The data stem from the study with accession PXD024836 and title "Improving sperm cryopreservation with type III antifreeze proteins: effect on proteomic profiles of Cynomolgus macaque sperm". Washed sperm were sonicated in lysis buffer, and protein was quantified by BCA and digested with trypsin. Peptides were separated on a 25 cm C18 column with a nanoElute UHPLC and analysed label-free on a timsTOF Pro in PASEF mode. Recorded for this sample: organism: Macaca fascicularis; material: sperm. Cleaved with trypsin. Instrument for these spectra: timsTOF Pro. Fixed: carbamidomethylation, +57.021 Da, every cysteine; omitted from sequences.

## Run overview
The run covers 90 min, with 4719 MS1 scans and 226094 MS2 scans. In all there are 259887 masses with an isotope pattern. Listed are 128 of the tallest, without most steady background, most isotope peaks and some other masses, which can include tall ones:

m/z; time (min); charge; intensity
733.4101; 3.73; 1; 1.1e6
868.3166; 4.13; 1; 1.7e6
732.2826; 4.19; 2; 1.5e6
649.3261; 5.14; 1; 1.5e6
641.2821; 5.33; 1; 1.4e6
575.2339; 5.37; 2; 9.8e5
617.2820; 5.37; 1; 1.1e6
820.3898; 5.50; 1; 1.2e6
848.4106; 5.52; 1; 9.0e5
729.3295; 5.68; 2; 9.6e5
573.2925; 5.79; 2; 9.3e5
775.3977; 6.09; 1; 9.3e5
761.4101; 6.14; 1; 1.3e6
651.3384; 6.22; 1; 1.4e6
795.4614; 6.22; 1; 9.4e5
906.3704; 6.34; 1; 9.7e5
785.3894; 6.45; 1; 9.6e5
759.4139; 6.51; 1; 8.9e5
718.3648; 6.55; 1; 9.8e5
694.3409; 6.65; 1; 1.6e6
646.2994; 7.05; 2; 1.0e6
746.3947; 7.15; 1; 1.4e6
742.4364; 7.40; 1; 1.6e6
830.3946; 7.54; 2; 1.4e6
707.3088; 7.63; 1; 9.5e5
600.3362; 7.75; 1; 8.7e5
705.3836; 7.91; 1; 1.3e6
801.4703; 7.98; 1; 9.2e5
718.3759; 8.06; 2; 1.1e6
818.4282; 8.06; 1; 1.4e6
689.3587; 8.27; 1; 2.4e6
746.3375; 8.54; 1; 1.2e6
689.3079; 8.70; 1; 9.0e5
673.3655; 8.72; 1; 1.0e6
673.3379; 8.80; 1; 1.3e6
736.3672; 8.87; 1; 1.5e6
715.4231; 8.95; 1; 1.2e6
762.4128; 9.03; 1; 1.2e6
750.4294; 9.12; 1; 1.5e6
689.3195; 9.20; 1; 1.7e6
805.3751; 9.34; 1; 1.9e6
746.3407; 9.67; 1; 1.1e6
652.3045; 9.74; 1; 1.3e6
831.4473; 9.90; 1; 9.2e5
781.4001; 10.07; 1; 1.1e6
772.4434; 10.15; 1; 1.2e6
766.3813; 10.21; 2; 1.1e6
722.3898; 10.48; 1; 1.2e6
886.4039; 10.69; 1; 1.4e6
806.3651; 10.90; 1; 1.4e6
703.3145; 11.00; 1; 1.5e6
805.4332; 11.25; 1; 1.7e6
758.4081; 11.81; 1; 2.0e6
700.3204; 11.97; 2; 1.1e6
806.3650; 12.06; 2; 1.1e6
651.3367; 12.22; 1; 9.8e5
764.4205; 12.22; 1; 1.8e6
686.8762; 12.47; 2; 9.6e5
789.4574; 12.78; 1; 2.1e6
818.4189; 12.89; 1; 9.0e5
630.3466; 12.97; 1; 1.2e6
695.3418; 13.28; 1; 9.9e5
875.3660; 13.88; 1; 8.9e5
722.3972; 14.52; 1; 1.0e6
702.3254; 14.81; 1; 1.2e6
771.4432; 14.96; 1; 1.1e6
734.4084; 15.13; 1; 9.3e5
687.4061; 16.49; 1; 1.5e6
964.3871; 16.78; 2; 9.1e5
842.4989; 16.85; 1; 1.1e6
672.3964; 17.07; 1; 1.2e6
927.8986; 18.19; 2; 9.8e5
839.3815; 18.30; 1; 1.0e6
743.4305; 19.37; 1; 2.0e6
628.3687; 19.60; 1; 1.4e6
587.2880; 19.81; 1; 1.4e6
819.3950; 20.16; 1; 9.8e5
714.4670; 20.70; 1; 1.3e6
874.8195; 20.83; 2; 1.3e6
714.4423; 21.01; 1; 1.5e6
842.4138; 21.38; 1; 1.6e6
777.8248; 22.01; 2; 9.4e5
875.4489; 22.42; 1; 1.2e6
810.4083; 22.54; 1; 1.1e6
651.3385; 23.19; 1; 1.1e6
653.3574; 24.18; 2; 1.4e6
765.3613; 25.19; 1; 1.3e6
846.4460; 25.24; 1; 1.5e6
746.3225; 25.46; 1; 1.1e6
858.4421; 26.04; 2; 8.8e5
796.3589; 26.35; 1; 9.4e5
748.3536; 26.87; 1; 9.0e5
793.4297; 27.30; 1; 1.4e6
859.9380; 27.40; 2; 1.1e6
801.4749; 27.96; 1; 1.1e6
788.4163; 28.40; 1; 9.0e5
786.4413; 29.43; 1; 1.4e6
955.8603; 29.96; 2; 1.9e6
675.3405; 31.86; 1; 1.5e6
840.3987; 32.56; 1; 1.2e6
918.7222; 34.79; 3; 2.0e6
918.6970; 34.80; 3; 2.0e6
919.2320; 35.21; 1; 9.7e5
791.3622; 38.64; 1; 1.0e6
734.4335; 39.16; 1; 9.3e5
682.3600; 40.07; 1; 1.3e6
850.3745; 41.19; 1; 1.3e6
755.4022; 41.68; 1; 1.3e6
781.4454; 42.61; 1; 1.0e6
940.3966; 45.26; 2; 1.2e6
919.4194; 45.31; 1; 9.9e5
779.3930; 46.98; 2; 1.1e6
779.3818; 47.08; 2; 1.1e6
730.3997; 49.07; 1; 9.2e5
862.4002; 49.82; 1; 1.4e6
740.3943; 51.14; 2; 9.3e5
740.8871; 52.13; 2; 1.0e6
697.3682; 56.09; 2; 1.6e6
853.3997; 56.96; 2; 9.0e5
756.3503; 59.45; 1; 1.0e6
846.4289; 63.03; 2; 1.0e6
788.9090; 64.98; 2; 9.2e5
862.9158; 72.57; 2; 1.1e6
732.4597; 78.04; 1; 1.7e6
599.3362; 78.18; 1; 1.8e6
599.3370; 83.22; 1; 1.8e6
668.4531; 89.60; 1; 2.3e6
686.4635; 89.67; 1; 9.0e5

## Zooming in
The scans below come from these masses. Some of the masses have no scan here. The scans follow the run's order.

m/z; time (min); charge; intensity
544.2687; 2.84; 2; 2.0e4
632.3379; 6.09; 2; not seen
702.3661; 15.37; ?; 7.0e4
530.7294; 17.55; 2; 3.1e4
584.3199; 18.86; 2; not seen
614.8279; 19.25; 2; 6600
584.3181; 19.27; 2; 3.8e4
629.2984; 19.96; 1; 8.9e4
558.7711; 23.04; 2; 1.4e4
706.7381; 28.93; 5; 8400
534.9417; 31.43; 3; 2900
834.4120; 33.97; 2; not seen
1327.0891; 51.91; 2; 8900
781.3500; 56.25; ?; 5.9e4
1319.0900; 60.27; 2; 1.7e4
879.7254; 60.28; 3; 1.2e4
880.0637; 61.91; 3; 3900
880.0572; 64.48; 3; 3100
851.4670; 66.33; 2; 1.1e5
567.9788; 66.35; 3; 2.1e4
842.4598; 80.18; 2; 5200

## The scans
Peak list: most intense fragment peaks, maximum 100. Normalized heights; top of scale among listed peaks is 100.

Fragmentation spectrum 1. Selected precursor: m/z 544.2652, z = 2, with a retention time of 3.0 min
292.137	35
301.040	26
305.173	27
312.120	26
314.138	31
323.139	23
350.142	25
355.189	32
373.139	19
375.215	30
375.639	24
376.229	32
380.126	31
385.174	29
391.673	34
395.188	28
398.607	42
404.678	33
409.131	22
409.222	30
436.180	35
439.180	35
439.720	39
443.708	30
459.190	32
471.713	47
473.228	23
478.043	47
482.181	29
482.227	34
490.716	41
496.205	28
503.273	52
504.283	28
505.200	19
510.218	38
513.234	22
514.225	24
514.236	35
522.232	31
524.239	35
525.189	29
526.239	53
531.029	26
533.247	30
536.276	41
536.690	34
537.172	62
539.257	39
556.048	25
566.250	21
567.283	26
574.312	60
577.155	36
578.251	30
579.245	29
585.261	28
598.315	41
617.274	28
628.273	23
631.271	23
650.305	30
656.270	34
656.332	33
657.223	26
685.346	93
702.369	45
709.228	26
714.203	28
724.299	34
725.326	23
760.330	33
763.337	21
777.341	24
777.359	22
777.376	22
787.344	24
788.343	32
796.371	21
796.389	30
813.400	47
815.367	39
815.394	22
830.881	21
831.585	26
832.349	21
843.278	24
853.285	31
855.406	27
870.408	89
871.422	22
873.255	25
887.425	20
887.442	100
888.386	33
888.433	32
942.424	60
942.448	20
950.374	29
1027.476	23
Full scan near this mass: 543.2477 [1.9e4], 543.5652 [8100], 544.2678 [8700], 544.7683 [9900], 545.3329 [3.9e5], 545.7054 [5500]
Fragment ions:
375.215,y(3)
496.205,b(5)-H2O
503.273,y(4)
514.225,b(5)
574.312,y(5)
585.261,b(6)
685.346,y(6)-NH3
702.369,y(6)
813.400,y(7)-NH3
870.408,y(8)-NH3
887.442,y(8)
Ranked matches:
- AEGQQAQVEK (good)

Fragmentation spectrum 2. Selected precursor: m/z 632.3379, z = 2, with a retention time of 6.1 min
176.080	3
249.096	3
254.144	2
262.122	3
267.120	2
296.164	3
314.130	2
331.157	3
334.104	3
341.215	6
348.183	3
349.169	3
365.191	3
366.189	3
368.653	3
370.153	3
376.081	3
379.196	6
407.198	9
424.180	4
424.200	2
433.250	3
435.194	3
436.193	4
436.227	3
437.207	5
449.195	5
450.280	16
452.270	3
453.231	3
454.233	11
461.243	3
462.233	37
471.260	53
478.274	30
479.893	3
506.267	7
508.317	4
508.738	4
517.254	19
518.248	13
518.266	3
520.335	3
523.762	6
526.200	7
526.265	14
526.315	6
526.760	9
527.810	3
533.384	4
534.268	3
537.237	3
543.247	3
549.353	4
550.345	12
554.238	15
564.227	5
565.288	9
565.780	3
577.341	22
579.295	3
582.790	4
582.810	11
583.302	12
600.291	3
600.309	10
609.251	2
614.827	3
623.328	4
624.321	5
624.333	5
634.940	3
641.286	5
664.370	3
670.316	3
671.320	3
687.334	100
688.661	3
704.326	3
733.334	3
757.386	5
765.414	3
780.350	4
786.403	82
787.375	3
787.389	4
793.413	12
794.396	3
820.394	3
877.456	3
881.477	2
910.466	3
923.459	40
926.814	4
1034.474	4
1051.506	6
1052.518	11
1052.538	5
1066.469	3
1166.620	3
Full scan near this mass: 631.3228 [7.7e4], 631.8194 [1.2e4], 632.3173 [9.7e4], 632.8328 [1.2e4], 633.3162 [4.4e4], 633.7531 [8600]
Fragment ions:
314.130,internal-SEP
341.215,b(3)
365.191,internal-QHV
450.280,a(4)
453.231,y(8)-H2O++
454.233,y(4)-NH3
461.243,b(4)-NH3
462.233,y(8)++
471.260,y(4)
478.274,b(4)
517.254,y(9)-H2O++
526.265,y(9)++
577.341,b(5)
582.810,y(10)++
600.309,y(5)
623.328,precursor-H2O++
664.370,b(6)
670.316,y(6)-NH3
687.334,y(6)
765.414,a(7)
786.403,y(7)
793.413,b(7)
923.459,y(8)
1051.506,y(9)
Ranked matches:
- VLQHVSEPQAR (firm)

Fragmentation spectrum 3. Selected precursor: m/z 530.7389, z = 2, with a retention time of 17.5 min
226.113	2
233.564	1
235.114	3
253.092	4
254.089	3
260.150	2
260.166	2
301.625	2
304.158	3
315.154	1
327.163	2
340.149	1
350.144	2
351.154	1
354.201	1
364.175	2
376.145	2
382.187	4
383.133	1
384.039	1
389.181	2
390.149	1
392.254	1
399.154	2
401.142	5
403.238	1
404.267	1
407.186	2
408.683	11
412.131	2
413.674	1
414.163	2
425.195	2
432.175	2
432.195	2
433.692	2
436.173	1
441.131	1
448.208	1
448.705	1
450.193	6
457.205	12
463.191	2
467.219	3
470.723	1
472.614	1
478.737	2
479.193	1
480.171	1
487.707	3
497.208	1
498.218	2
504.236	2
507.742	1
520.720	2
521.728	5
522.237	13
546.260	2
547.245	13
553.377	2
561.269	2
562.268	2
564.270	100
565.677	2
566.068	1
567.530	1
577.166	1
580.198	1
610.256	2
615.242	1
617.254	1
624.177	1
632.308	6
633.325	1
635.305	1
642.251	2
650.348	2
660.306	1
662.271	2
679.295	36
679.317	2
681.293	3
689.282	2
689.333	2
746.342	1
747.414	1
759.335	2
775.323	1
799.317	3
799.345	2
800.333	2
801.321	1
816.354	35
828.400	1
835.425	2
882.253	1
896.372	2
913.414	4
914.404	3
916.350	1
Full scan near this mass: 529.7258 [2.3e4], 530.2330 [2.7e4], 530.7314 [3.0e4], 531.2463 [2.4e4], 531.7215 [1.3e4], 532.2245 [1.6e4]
Fragment ions:
235.114,internal-PH
253.092,internal-HD
304.158,y(2)
340.149,y(5)++
350.144,internal-PHD
364.175,b(3)-H2O
376.145,internal-DPY
382.187,b(3)
408.683,y(6)++
450.193,y(3)-NH3
457.205,y(7)++
467.219,y(3)
479.193,b(4)-H2O
497.208,b(4)
521.728,precursor-H2O++
546.260,y(4)-H2O
547.245,y(4)-NH3
564.270,y(4)
610.256,internal-PHDPY
662.271,y(5)-NH3
679.295,y(5)
799.317,y(6)-NH3
816.354,y(6)
896.372,y(7)-NH3
913.414,y(7)
Ranked matches:
- FPHDPYER (firm)

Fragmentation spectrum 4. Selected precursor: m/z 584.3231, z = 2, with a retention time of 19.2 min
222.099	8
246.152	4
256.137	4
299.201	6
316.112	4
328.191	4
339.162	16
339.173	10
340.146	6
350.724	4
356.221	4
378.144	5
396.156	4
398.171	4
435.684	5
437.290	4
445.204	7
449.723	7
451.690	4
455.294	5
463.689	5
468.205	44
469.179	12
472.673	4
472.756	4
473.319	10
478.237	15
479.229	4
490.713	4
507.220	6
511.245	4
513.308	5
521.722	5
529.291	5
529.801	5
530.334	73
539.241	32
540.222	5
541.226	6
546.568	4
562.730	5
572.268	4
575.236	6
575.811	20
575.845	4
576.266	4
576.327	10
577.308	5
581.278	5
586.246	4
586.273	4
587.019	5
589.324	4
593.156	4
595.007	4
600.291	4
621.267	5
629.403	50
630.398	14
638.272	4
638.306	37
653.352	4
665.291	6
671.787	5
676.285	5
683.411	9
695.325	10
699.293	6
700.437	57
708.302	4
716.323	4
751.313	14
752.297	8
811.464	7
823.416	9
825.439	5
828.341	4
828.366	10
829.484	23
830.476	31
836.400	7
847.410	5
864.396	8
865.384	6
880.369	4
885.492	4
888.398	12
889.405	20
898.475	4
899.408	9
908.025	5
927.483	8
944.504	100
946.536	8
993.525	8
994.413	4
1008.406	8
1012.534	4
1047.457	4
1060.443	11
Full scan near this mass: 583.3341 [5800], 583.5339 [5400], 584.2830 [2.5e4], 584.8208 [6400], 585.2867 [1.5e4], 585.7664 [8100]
Fragment ions: no assignments
Ranked matches: none found

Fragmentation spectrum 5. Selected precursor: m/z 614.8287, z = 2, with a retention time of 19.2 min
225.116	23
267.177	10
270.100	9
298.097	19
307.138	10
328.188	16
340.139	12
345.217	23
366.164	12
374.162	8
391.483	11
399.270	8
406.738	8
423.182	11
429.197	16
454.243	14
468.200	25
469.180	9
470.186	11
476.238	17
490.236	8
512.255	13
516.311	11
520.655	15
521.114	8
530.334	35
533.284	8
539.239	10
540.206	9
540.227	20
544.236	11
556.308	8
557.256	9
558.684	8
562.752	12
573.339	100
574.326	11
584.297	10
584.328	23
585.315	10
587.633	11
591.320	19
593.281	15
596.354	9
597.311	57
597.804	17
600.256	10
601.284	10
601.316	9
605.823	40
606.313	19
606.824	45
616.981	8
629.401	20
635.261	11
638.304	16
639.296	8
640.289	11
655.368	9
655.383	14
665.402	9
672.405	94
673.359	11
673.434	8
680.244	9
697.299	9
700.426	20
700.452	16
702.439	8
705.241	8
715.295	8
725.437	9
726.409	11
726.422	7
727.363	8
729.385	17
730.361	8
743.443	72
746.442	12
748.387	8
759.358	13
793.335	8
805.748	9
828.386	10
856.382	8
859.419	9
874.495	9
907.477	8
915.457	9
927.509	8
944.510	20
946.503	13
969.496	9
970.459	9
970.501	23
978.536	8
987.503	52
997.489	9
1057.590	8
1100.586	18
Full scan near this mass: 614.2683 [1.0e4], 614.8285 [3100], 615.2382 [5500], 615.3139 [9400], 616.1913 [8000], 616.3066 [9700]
Fragment ions:
225.116,b(2)-NH3
328.188,y(3)-NH3
340.139,b(3)-NH3
345.217,y(3)
468.200,b(4)-H2O
469.180,b(4)-NH3
516.311,y(4)
539.239,b(5)-H2O
540.227,b(5)-NH3
556.308,y(5)-NH3
557.256,b(5)
573.339,y(5)
605.823,precursor-H2O++
606.313,precursor-NH3++
638.304,b(6)-H2O
639.296,b(6)-NH3
655.383,y(6)-NH3
672.405,y(6)
726.422,y(7)-NH3
743.443,y(7)
969.496,y(9)-H2O
987.503,y(9)
1100.586,y(10)
Ranked matches:
- QLDEAVGK(+43.01)VAR (good)

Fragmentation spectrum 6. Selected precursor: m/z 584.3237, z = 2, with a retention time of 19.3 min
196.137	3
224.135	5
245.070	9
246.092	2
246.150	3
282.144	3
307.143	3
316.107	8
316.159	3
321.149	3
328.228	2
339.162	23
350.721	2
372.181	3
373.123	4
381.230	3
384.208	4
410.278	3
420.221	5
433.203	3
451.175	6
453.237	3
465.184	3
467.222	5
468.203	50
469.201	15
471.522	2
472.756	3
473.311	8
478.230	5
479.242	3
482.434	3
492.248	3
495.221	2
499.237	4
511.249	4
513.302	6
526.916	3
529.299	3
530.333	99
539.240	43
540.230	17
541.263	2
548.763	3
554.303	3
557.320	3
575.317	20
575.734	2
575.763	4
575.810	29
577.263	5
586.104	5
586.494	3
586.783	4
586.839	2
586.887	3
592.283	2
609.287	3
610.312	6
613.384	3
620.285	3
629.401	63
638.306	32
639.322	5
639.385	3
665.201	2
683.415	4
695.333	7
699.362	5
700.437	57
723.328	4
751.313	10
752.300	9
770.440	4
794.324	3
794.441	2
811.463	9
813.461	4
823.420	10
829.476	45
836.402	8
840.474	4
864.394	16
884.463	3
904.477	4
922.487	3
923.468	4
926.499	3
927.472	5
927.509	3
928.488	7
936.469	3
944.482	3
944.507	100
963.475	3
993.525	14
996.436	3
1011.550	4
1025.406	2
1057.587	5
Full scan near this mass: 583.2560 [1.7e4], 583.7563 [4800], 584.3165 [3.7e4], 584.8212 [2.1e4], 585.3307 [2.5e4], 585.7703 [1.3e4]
Fragment ions: no assignments
Ranked matches: no reliable match

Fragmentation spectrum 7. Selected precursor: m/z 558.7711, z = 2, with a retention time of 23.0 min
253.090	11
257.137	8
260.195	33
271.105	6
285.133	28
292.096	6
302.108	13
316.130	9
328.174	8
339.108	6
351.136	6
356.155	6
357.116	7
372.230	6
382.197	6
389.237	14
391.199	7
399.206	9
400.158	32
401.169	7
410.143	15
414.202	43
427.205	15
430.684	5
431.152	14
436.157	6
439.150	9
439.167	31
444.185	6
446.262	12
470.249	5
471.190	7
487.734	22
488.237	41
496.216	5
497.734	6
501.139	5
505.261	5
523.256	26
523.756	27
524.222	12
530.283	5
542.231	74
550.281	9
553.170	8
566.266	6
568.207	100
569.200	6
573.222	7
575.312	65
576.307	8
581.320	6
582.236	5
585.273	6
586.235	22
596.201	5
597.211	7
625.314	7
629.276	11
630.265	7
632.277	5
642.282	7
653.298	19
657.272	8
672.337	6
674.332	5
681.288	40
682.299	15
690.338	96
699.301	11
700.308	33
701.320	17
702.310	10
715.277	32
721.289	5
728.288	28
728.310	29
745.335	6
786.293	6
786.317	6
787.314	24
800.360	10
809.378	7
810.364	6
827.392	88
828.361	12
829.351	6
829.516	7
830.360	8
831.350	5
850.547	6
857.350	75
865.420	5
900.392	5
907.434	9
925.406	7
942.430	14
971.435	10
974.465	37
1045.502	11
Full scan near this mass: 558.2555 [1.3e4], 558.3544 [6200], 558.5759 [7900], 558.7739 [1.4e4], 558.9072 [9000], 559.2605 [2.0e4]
Fragment ions:
260.195,y(2)
389.237,y(3)
400.158,internal-FHD
414.202,y(6)++
427.205,b(4)
431.152,internal-DWE
439.167,internal-HDW
487.734,y(7)++
523.256,y(8)++
523.756,y(8)++ isotope
524.222,b(5)-H2O
542.231,b(5)
568.207,internal-HDWE
575.312,y(4)
586.235,internal-FHDW
672.337,y(5)-H2O
690.338,y(5)
728.310,b(6)
809.378,y(6)-H2O
810.364,y(6)-NH3
827.392,y(6)
829.351,a(7)
857.350,b(7)
974.465,y(7)
1045.502,y(8)
Ranked matches:
- AAFHDWELK (firm)

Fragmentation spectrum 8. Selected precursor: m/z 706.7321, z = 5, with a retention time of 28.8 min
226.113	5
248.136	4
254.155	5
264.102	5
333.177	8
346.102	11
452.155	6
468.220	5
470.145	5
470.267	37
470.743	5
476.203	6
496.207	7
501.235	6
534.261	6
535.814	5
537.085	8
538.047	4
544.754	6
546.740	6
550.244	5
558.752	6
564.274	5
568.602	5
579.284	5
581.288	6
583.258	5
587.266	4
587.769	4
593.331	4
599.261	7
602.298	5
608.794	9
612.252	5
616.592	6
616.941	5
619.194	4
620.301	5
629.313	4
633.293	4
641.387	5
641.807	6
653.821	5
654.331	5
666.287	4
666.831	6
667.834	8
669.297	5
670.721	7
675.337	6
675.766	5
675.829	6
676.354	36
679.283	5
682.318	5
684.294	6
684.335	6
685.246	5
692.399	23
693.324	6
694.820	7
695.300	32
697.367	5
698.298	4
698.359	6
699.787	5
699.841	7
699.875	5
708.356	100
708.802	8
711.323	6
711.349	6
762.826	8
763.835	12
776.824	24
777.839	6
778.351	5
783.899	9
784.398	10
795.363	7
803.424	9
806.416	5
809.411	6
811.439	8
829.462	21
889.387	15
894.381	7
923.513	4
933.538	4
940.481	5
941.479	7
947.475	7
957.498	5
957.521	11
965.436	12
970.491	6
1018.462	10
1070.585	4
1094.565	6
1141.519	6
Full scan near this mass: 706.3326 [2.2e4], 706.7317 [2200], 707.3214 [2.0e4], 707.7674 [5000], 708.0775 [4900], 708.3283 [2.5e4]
Fragment ions:
333.177,y(9)+++
470.267,y(4)
470.743,y(8)++
496.207,b(5)
558.752,b(11)++
675.337,y(13)-NH3++
684.294,b(20)+++
695.300,b(14)++
776.824,b(15)++
783.899,y(15)++
784.398,y(15)++ isotope
795.363,b(8)
803.424,y(7)
889.387,b(17)++
940.481,y(8)
1094.565,y(10)
Ranked matches:
- SEAAHPTTPHSASDYPQSVSLQSGPGHYAVPTPR (good)

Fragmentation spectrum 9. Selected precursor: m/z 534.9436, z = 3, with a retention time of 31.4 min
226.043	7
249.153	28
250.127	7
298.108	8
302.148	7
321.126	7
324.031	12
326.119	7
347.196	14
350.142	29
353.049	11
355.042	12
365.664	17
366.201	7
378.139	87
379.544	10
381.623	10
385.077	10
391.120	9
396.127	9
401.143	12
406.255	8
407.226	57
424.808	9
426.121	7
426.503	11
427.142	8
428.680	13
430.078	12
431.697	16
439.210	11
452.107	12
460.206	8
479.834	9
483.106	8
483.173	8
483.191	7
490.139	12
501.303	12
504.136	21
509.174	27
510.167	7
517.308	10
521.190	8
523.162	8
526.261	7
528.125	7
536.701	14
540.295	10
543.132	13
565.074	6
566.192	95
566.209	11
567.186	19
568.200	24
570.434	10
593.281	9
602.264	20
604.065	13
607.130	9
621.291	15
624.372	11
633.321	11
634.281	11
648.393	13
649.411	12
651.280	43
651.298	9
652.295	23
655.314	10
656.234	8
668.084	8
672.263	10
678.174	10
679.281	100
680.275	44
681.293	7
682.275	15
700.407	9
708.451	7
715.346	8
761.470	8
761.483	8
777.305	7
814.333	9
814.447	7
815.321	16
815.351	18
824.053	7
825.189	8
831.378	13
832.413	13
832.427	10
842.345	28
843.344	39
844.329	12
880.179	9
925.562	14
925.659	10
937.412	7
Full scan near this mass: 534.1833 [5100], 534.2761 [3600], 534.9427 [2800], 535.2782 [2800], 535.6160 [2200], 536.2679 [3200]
Fragment ions:
302.148,internal-MGI
350.142,a(3)
378.139,b(3)
407.226,y(3)
439.210,internal-HMGI
509.174,b(4)
517.308,y(4)-H2O
566.192,b(5)
648.393,y(5)
679.281,b(6)
761.483,y(6)
842.345,b(7)
937.412,b(8)-H2O
Ranked matches:
- (-18.01)-EEHMGIYILKPYK (tentative)

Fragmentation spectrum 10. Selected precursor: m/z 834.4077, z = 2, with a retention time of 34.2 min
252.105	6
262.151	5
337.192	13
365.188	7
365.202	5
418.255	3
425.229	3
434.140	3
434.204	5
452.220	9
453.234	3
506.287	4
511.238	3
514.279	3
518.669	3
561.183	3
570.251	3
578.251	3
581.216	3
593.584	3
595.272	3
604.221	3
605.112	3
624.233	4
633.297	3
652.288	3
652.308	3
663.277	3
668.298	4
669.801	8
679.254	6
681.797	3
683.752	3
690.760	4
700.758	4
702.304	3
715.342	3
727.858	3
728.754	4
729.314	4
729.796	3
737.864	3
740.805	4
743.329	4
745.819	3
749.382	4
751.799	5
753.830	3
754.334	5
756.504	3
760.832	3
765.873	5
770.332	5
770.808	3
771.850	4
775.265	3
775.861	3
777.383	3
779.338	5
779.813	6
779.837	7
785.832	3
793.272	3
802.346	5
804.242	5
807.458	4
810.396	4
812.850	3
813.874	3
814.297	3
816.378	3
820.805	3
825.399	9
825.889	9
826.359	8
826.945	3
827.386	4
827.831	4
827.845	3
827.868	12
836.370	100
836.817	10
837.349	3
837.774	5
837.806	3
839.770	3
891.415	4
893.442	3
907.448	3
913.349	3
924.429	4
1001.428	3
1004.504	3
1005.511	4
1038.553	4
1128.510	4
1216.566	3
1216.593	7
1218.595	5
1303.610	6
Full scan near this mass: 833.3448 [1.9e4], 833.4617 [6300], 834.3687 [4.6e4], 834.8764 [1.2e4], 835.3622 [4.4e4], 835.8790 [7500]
Fragment ions:
252.105,b(3)
337.192,a(4)
365.188,b(4)
434.204,b(5)-H2O
452.220,b(5)
652.308,y(11)++
681.797,b(13)-H2O++
749.382,a(8)
765.873,y(14)++
777.383,b(8)
825.399,precursor-H2O++
825.889,precursor-NH3++
891.415,y(7)
1004.504,y(8)
1216.593,y(10)
1303.610,y(11)
Ranked matches:
- HGGLSPDLQSMEQIR (fair)

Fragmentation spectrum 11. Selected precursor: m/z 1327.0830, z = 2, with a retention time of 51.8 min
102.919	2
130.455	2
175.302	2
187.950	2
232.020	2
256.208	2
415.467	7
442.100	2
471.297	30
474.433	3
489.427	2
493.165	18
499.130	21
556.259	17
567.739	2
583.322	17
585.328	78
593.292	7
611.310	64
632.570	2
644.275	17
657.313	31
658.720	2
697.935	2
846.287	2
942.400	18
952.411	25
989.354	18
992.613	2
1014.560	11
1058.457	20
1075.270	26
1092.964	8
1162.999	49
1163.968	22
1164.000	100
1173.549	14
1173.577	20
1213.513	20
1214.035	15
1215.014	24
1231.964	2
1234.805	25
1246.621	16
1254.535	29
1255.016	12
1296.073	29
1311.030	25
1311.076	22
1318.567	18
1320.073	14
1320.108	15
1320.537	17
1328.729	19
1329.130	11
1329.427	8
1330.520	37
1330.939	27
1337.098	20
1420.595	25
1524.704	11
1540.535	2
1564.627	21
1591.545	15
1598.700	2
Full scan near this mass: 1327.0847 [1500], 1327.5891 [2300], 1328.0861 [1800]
Fragment ions:
471.297,y(4)
585.328,y(5)
593.292,b(6)-H2O
611.310,b(6)
952.411,b(9)-NH3
1162.999,y(20)++
1173.577,y(10)
1213.513,y(21)++
1318.567,precursor-NH3++
1524.704,y(13)
Ranked matches:
- NLTPNAPNM(+15.99)CGMYCSDLLNPNLK (good)

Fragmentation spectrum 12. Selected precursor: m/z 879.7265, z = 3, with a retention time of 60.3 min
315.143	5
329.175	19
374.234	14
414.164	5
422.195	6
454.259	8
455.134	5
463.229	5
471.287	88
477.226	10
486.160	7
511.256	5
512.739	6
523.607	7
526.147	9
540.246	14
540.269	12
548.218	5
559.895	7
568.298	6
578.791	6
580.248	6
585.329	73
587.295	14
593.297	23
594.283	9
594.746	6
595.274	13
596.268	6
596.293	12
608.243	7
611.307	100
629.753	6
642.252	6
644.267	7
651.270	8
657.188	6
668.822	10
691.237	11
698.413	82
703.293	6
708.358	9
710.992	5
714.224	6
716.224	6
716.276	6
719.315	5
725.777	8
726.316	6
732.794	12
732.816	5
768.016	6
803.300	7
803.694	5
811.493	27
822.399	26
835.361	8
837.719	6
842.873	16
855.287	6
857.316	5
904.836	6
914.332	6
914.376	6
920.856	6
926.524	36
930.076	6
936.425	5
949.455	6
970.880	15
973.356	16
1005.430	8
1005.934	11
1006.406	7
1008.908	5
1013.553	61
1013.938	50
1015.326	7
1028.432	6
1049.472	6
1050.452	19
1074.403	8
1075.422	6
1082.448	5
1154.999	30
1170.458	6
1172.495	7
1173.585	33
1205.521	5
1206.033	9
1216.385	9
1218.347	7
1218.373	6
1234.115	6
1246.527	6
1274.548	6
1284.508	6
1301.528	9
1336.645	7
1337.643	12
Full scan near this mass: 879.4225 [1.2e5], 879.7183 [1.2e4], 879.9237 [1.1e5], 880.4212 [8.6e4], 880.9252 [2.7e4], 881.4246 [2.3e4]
Against scan 11, the neutral mass is about 15.99 Da lighter. Recurring here: that scan's b(6), y(4), y(5) and y(10). Moved by the same mass, divided by the ion's charge: scan 11's y(20)++ to 1154.999, y(21)++ to 1205.521.
Fragment ions:
329.175,b(3)
374.234,y(3)
454.259,y(4)-NH3
455.134,internal-MYC
471.287,y(4)
540.269,b(5)
568.298,y(5)-NH3
585.329,y(5)
587.295,y(10)++
593.297,b(6)-H2O
594.283,b(6)-NH3
611.307,b(6)
668.822,y(11)++
698.413,y(6)
708.358,b(7)
811.493,y(7)
822.399,b(8)
842.873,y(14)++
926.524,y(8)
936.425,b(9)-NH3
1005.430,y(17)-NH3++
1005.934,y(17)-NH3++ isotope
1013.553,y(9)
1013.938,y(17)++
1154.999,y(20)++
1173.585,y(10)
1205.521,y(21)++
1284.508,b(12)-NH3
1301.528,b(12)
1336.645,y(11)
1337.643,y(11) isotope
Ranked matches:
- NLTPNAPNMCGMYCSDLLNPNLK (firm)

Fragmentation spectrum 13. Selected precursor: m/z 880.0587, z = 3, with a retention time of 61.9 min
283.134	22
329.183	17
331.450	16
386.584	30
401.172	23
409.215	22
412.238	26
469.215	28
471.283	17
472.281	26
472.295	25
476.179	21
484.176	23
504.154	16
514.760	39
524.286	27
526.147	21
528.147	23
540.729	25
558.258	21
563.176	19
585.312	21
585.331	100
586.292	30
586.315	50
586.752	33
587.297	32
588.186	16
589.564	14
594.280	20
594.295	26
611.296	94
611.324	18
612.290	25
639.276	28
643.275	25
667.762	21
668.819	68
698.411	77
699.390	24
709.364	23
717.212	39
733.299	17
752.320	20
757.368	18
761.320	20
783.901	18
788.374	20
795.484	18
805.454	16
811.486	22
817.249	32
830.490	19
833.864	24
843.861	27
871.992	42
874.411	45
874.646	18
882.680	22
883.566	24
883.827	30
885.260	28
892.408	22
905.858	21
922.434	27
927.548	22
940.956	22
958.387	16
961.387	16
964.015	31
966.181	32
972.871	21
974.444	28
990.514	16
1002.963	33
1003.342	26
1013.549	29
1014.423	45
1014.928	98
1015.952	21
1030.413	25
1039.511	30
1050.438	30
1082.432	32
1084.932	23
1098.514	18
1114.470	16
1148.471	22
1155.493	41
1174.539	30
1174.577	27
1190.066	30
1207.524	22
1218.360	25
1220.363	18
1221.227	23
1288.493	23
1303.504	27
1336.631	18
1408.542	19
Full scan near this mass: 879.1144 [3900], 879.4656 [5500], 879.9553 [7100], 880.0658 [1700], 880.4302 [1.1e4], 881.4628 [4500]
Compared with scan 12, the neutral mass is about 1.00 Da heavier. Shared peaks include scan 12's y(4), y(5), y(6), y(7), y(9), y(10)++, y(11) and y(11)++. Shifted by that mass, divided by the ion's charge: that scan's b(6) to 612.290, b(7) to 709.364, y(20)++ to 1155.493.
Fragment ions:
329.183,b(3)
409.215,b(4)-NH3
471.283,y(4)
585.331,y(5)
587.297,y(10)++
594.295,b(6)-H2O
612.290,b(6)
668.819,y(11)++
698.411,y(6)
709.364,b(7)
811.486,y(7)
833.864,y(14)-H2O++
1013.549,y(9)
1114.470,b(10)
1155.493,y(20)++
1336.631,y(11)
Ranked matches:
- NLTPN(+0.98)APNMCGMYCSDLLNPNLK (tentative)
- NLTPNAPN(+0.98)MCGMYCSDLLNPNLK (speculative)
Same sequence; the site is what is uncertain.

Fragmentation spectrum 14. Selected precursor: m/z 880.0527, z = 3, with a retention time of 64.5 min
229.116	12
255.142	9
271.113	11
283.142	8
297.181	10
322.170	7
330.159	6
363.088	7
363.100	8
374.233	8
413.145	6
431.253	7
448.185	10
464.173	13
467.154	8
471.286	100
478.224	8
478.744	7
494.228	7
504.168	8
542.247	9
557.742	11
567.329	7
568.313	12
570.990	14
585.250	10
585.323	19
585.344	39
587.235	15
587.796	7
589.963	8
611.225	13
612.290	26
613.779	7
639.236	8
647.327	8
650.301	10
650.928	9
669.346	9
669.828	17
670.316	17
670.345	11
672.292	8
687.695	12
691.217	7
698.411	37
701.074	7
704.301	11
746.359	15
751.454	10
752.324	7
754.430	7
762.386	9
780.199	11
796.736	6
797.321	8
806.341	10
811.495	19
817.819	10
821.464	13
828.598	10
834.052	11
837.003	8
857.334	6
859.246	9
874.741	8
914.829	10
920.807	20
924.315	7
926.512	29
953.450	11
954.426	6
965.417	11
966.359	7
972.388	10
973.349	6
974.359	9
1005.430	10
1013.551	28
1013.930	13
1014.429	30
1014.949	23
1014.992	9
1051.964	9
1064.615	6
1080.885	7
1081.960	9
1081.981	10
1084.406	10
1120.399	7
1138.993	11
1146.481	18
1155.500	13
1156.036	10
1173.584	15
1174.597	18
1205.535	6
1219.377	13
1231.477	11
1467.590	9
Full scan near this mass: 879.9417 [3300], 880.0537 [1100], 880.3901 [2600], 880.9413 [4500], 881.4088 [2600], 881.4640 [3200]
Compared with scan 12, the neutral mass is about 0.98 Da heavier. Shared peaks include scan 12's y(5), y(6), y(7), y(8), y(9), y(10), y(17)++ and y(21)++. Moved by the same mass: scan 12's b(3) to 330.159, b(6) to 612.290.
Fragment ions:
229.116,b(2)
330.159,b(3)
374.233,y(3)
471.286,y(4)
494.228,internal-PNAPN
568.313,y(5)-NH3
585.323,y(5)
612.290,b(6)
698.411,y(6)
811.495,y(7)
926.512,y(8)
954.426,b(9)
965.417,y(16)++
1005.430,y(17)-NH3++
1013.551,y(9)
1013.930,y(17)++
1014.429,y(17)++ isotope
1146.481,y(20)-NH3++
1173.584,y(10)
1174.597,y(10) isotope
1205.535,y(21)++
Ranked matches:
- N(+0.98)LTPNAPNMCGMYCSDLLNPNLK (good)

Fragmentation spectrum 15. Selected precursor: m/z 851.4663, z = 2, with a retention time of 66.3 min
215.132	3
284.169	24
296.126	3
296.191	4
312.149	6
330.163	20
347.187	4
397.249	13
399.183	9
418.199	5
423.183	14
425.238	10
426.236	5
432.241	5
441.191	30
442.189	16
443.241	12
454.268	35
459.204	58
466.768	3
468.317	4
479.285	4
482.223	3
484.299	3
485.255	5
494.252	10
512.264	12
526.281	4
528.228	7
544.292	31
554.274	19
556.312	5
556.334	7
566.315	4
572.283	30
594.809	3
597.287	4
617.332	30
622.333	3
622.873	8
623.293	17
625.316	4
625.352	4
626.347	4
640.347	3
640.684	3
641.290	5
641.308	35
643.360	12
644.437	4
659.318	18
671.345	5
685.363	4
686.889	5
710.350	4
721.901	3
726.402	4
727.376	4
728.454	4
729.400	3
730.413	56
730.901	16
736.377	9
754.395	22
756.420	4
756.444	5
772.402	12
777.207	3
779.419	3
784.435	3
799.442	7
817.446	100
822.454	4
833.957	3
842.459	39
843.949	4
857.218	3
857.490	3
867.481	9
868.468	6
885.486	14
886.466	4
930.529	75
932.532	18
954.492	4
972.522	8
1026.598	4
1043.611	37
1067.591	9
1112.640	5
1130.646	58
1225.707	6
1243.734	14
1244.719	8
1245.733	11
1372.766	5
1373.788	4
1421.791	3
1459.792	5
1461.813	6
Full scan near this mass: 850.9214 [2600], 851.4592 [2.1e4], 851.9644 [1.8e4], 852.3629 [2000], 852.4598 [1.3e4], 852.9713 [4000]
Fragment ions:
284.169,y(2)
312.149,b(3)-H2O
330.163,b(3)
397.249,y(3)
441.191,b(4)-H2O
454.268,y(4)
459.204,b(4)
544.292,a(5)
554.274,b(5)-H2O
572.283,b(5)
617.332,y(5)
641.308,b(6)-H2O
659.318,b(6)
686.889,y(12)++
721.901,y(13)-NH3++
730.413,y(6)
754.395,b(7)-H2O
772.402,b(7)
799.442,y(7)-H2O
817.446,y(7)
842.459,precursor-H2O++
857.490,a(8)
867.481,b(8)-H2O
885.486,b(8)
930.529,y(8)
954.492,b(9)-H2O
972.522,b(9)
1026.598,y(9)-NH3
1043.611,y(9)
1067.591,b(10)-H2O
1112.640,y(10)-H2O
1130.646,y(10)
1225.707,y(11)-H2O
1243.734,y(11)
1372.766,y(12)
1459.792,y(13)
Ranked matches:
- ELSELSLLSLYGIHK (firm)

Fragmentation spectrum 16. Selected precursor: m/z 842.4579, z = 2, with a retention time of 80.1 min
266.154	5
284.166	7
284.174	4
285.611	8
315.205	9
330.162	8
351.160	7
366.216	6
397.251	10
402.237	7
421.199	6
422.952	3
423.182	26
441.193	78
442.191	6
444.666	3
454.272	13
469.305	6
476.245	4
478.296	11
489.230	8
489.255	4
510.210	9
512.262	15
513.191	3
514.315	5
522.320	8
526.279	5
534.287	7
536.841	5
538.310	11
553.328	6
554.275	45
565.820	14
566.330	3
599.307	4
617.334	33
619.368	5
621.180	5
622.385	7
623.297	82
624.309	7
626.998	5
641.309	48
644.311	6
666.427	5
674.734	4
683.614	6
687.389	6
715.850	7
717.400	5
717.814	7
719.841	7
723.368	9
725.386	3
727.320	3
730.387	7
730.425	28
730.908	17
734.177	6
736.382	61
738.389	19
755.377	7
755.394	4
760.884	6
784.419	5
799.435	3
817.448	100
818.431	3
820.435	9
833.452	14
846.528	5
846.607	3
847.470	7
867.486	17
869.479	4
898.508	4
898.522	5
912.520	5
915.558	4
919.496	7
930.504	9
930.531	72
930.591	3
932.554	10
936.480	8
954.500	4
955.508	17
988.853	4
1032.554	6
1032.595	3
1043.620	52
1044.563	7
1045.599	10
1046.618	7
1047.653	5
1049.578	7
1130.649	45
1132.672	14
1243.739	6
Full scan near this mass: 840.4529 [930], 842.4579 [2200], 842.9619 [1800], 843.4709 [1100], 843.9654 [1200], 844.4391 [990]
Fragment ions:
284.174,y(2)
330.162,b(3)
397.251,y(3)
423.182,b(4)-H2O
441.193,b(4)
454.272,y(4)
522.320,y(9)++
526.279,a(5)
554.275,b(5)
565.820,y(10)++
617.334,y(5)
622.385,y(11)++
623.297,b(6)-H2O
641.309,b(6)
730.425,y(6)
736.382,b(7)-H2O
799.435,y(7)-H2O
817.448,y(7)
833.452,precursor-H2O++
867.486,b(8)
912.520,y(8)-H2O
930.531,y(8)
936.480,b(9)-H2O
954.500,b(9)
1043.620,y(9)
1049.578,b(10)-H2O
1130.649,y(10)
1243.739,y(11)
Ranked matches:
- ELSE(-18.01)LSLLSLYGIHK (tentative)
- EISE(-18.01)LSLLSLYGIHK (speculative)
- ELS(-18.01)ELSLLSLYGIHK (speculative)
- E(-18.01)LSELSLLSLYGIHK (speculative)

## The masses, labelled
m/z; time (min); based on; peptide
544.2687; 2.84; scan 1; AEGQQAQVEK
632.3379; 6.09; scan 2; VLQHVSEPQAR
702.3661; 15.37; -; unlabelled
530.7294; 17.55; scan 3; FPHDPYER
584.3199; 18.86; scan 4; unlabelled
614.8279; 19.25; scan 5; QLDEAVGK(+43.01)VAR
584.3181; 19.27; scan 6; unlabelled
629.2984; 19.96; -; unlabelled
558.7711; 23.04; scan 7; AAFHDWELK
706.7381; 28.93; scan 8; SEAAHPTTPHSASDYPQSVSLQSGPGHYAVPTPR
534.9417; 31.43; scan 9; (-18.01)-EEHMGIYILKPYK (uncertain)
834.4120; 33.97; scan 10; HGGLSPDLQSMEQIR (uncertain)
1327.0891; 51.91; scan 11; NLTPNAPNM(+15.99)CGMYCSDLLNPNLK
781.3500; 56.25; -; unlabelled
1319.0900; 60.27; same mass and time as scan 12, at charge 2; NLTPNAPNMCGMYCSDLLNPNLK
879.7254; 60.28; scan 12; NLTPNAPNMCGMYCSDLLNPNLK
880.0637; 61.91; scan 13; NLTPN(+0.98)APNMCGMYCSDLLNPNLK (uncertain)
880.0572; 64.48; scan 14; N(+0.98)LTPNAPNMCGMYCSDLLNPNLK
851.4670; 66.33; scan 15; ELSELSLLSLYGIHK
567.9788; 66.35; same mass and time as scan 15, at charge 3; ELSELSLLSLYGIHK
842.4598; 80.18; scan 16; ELSE(-18.01)LSLLSLYGIHK (site uncertain)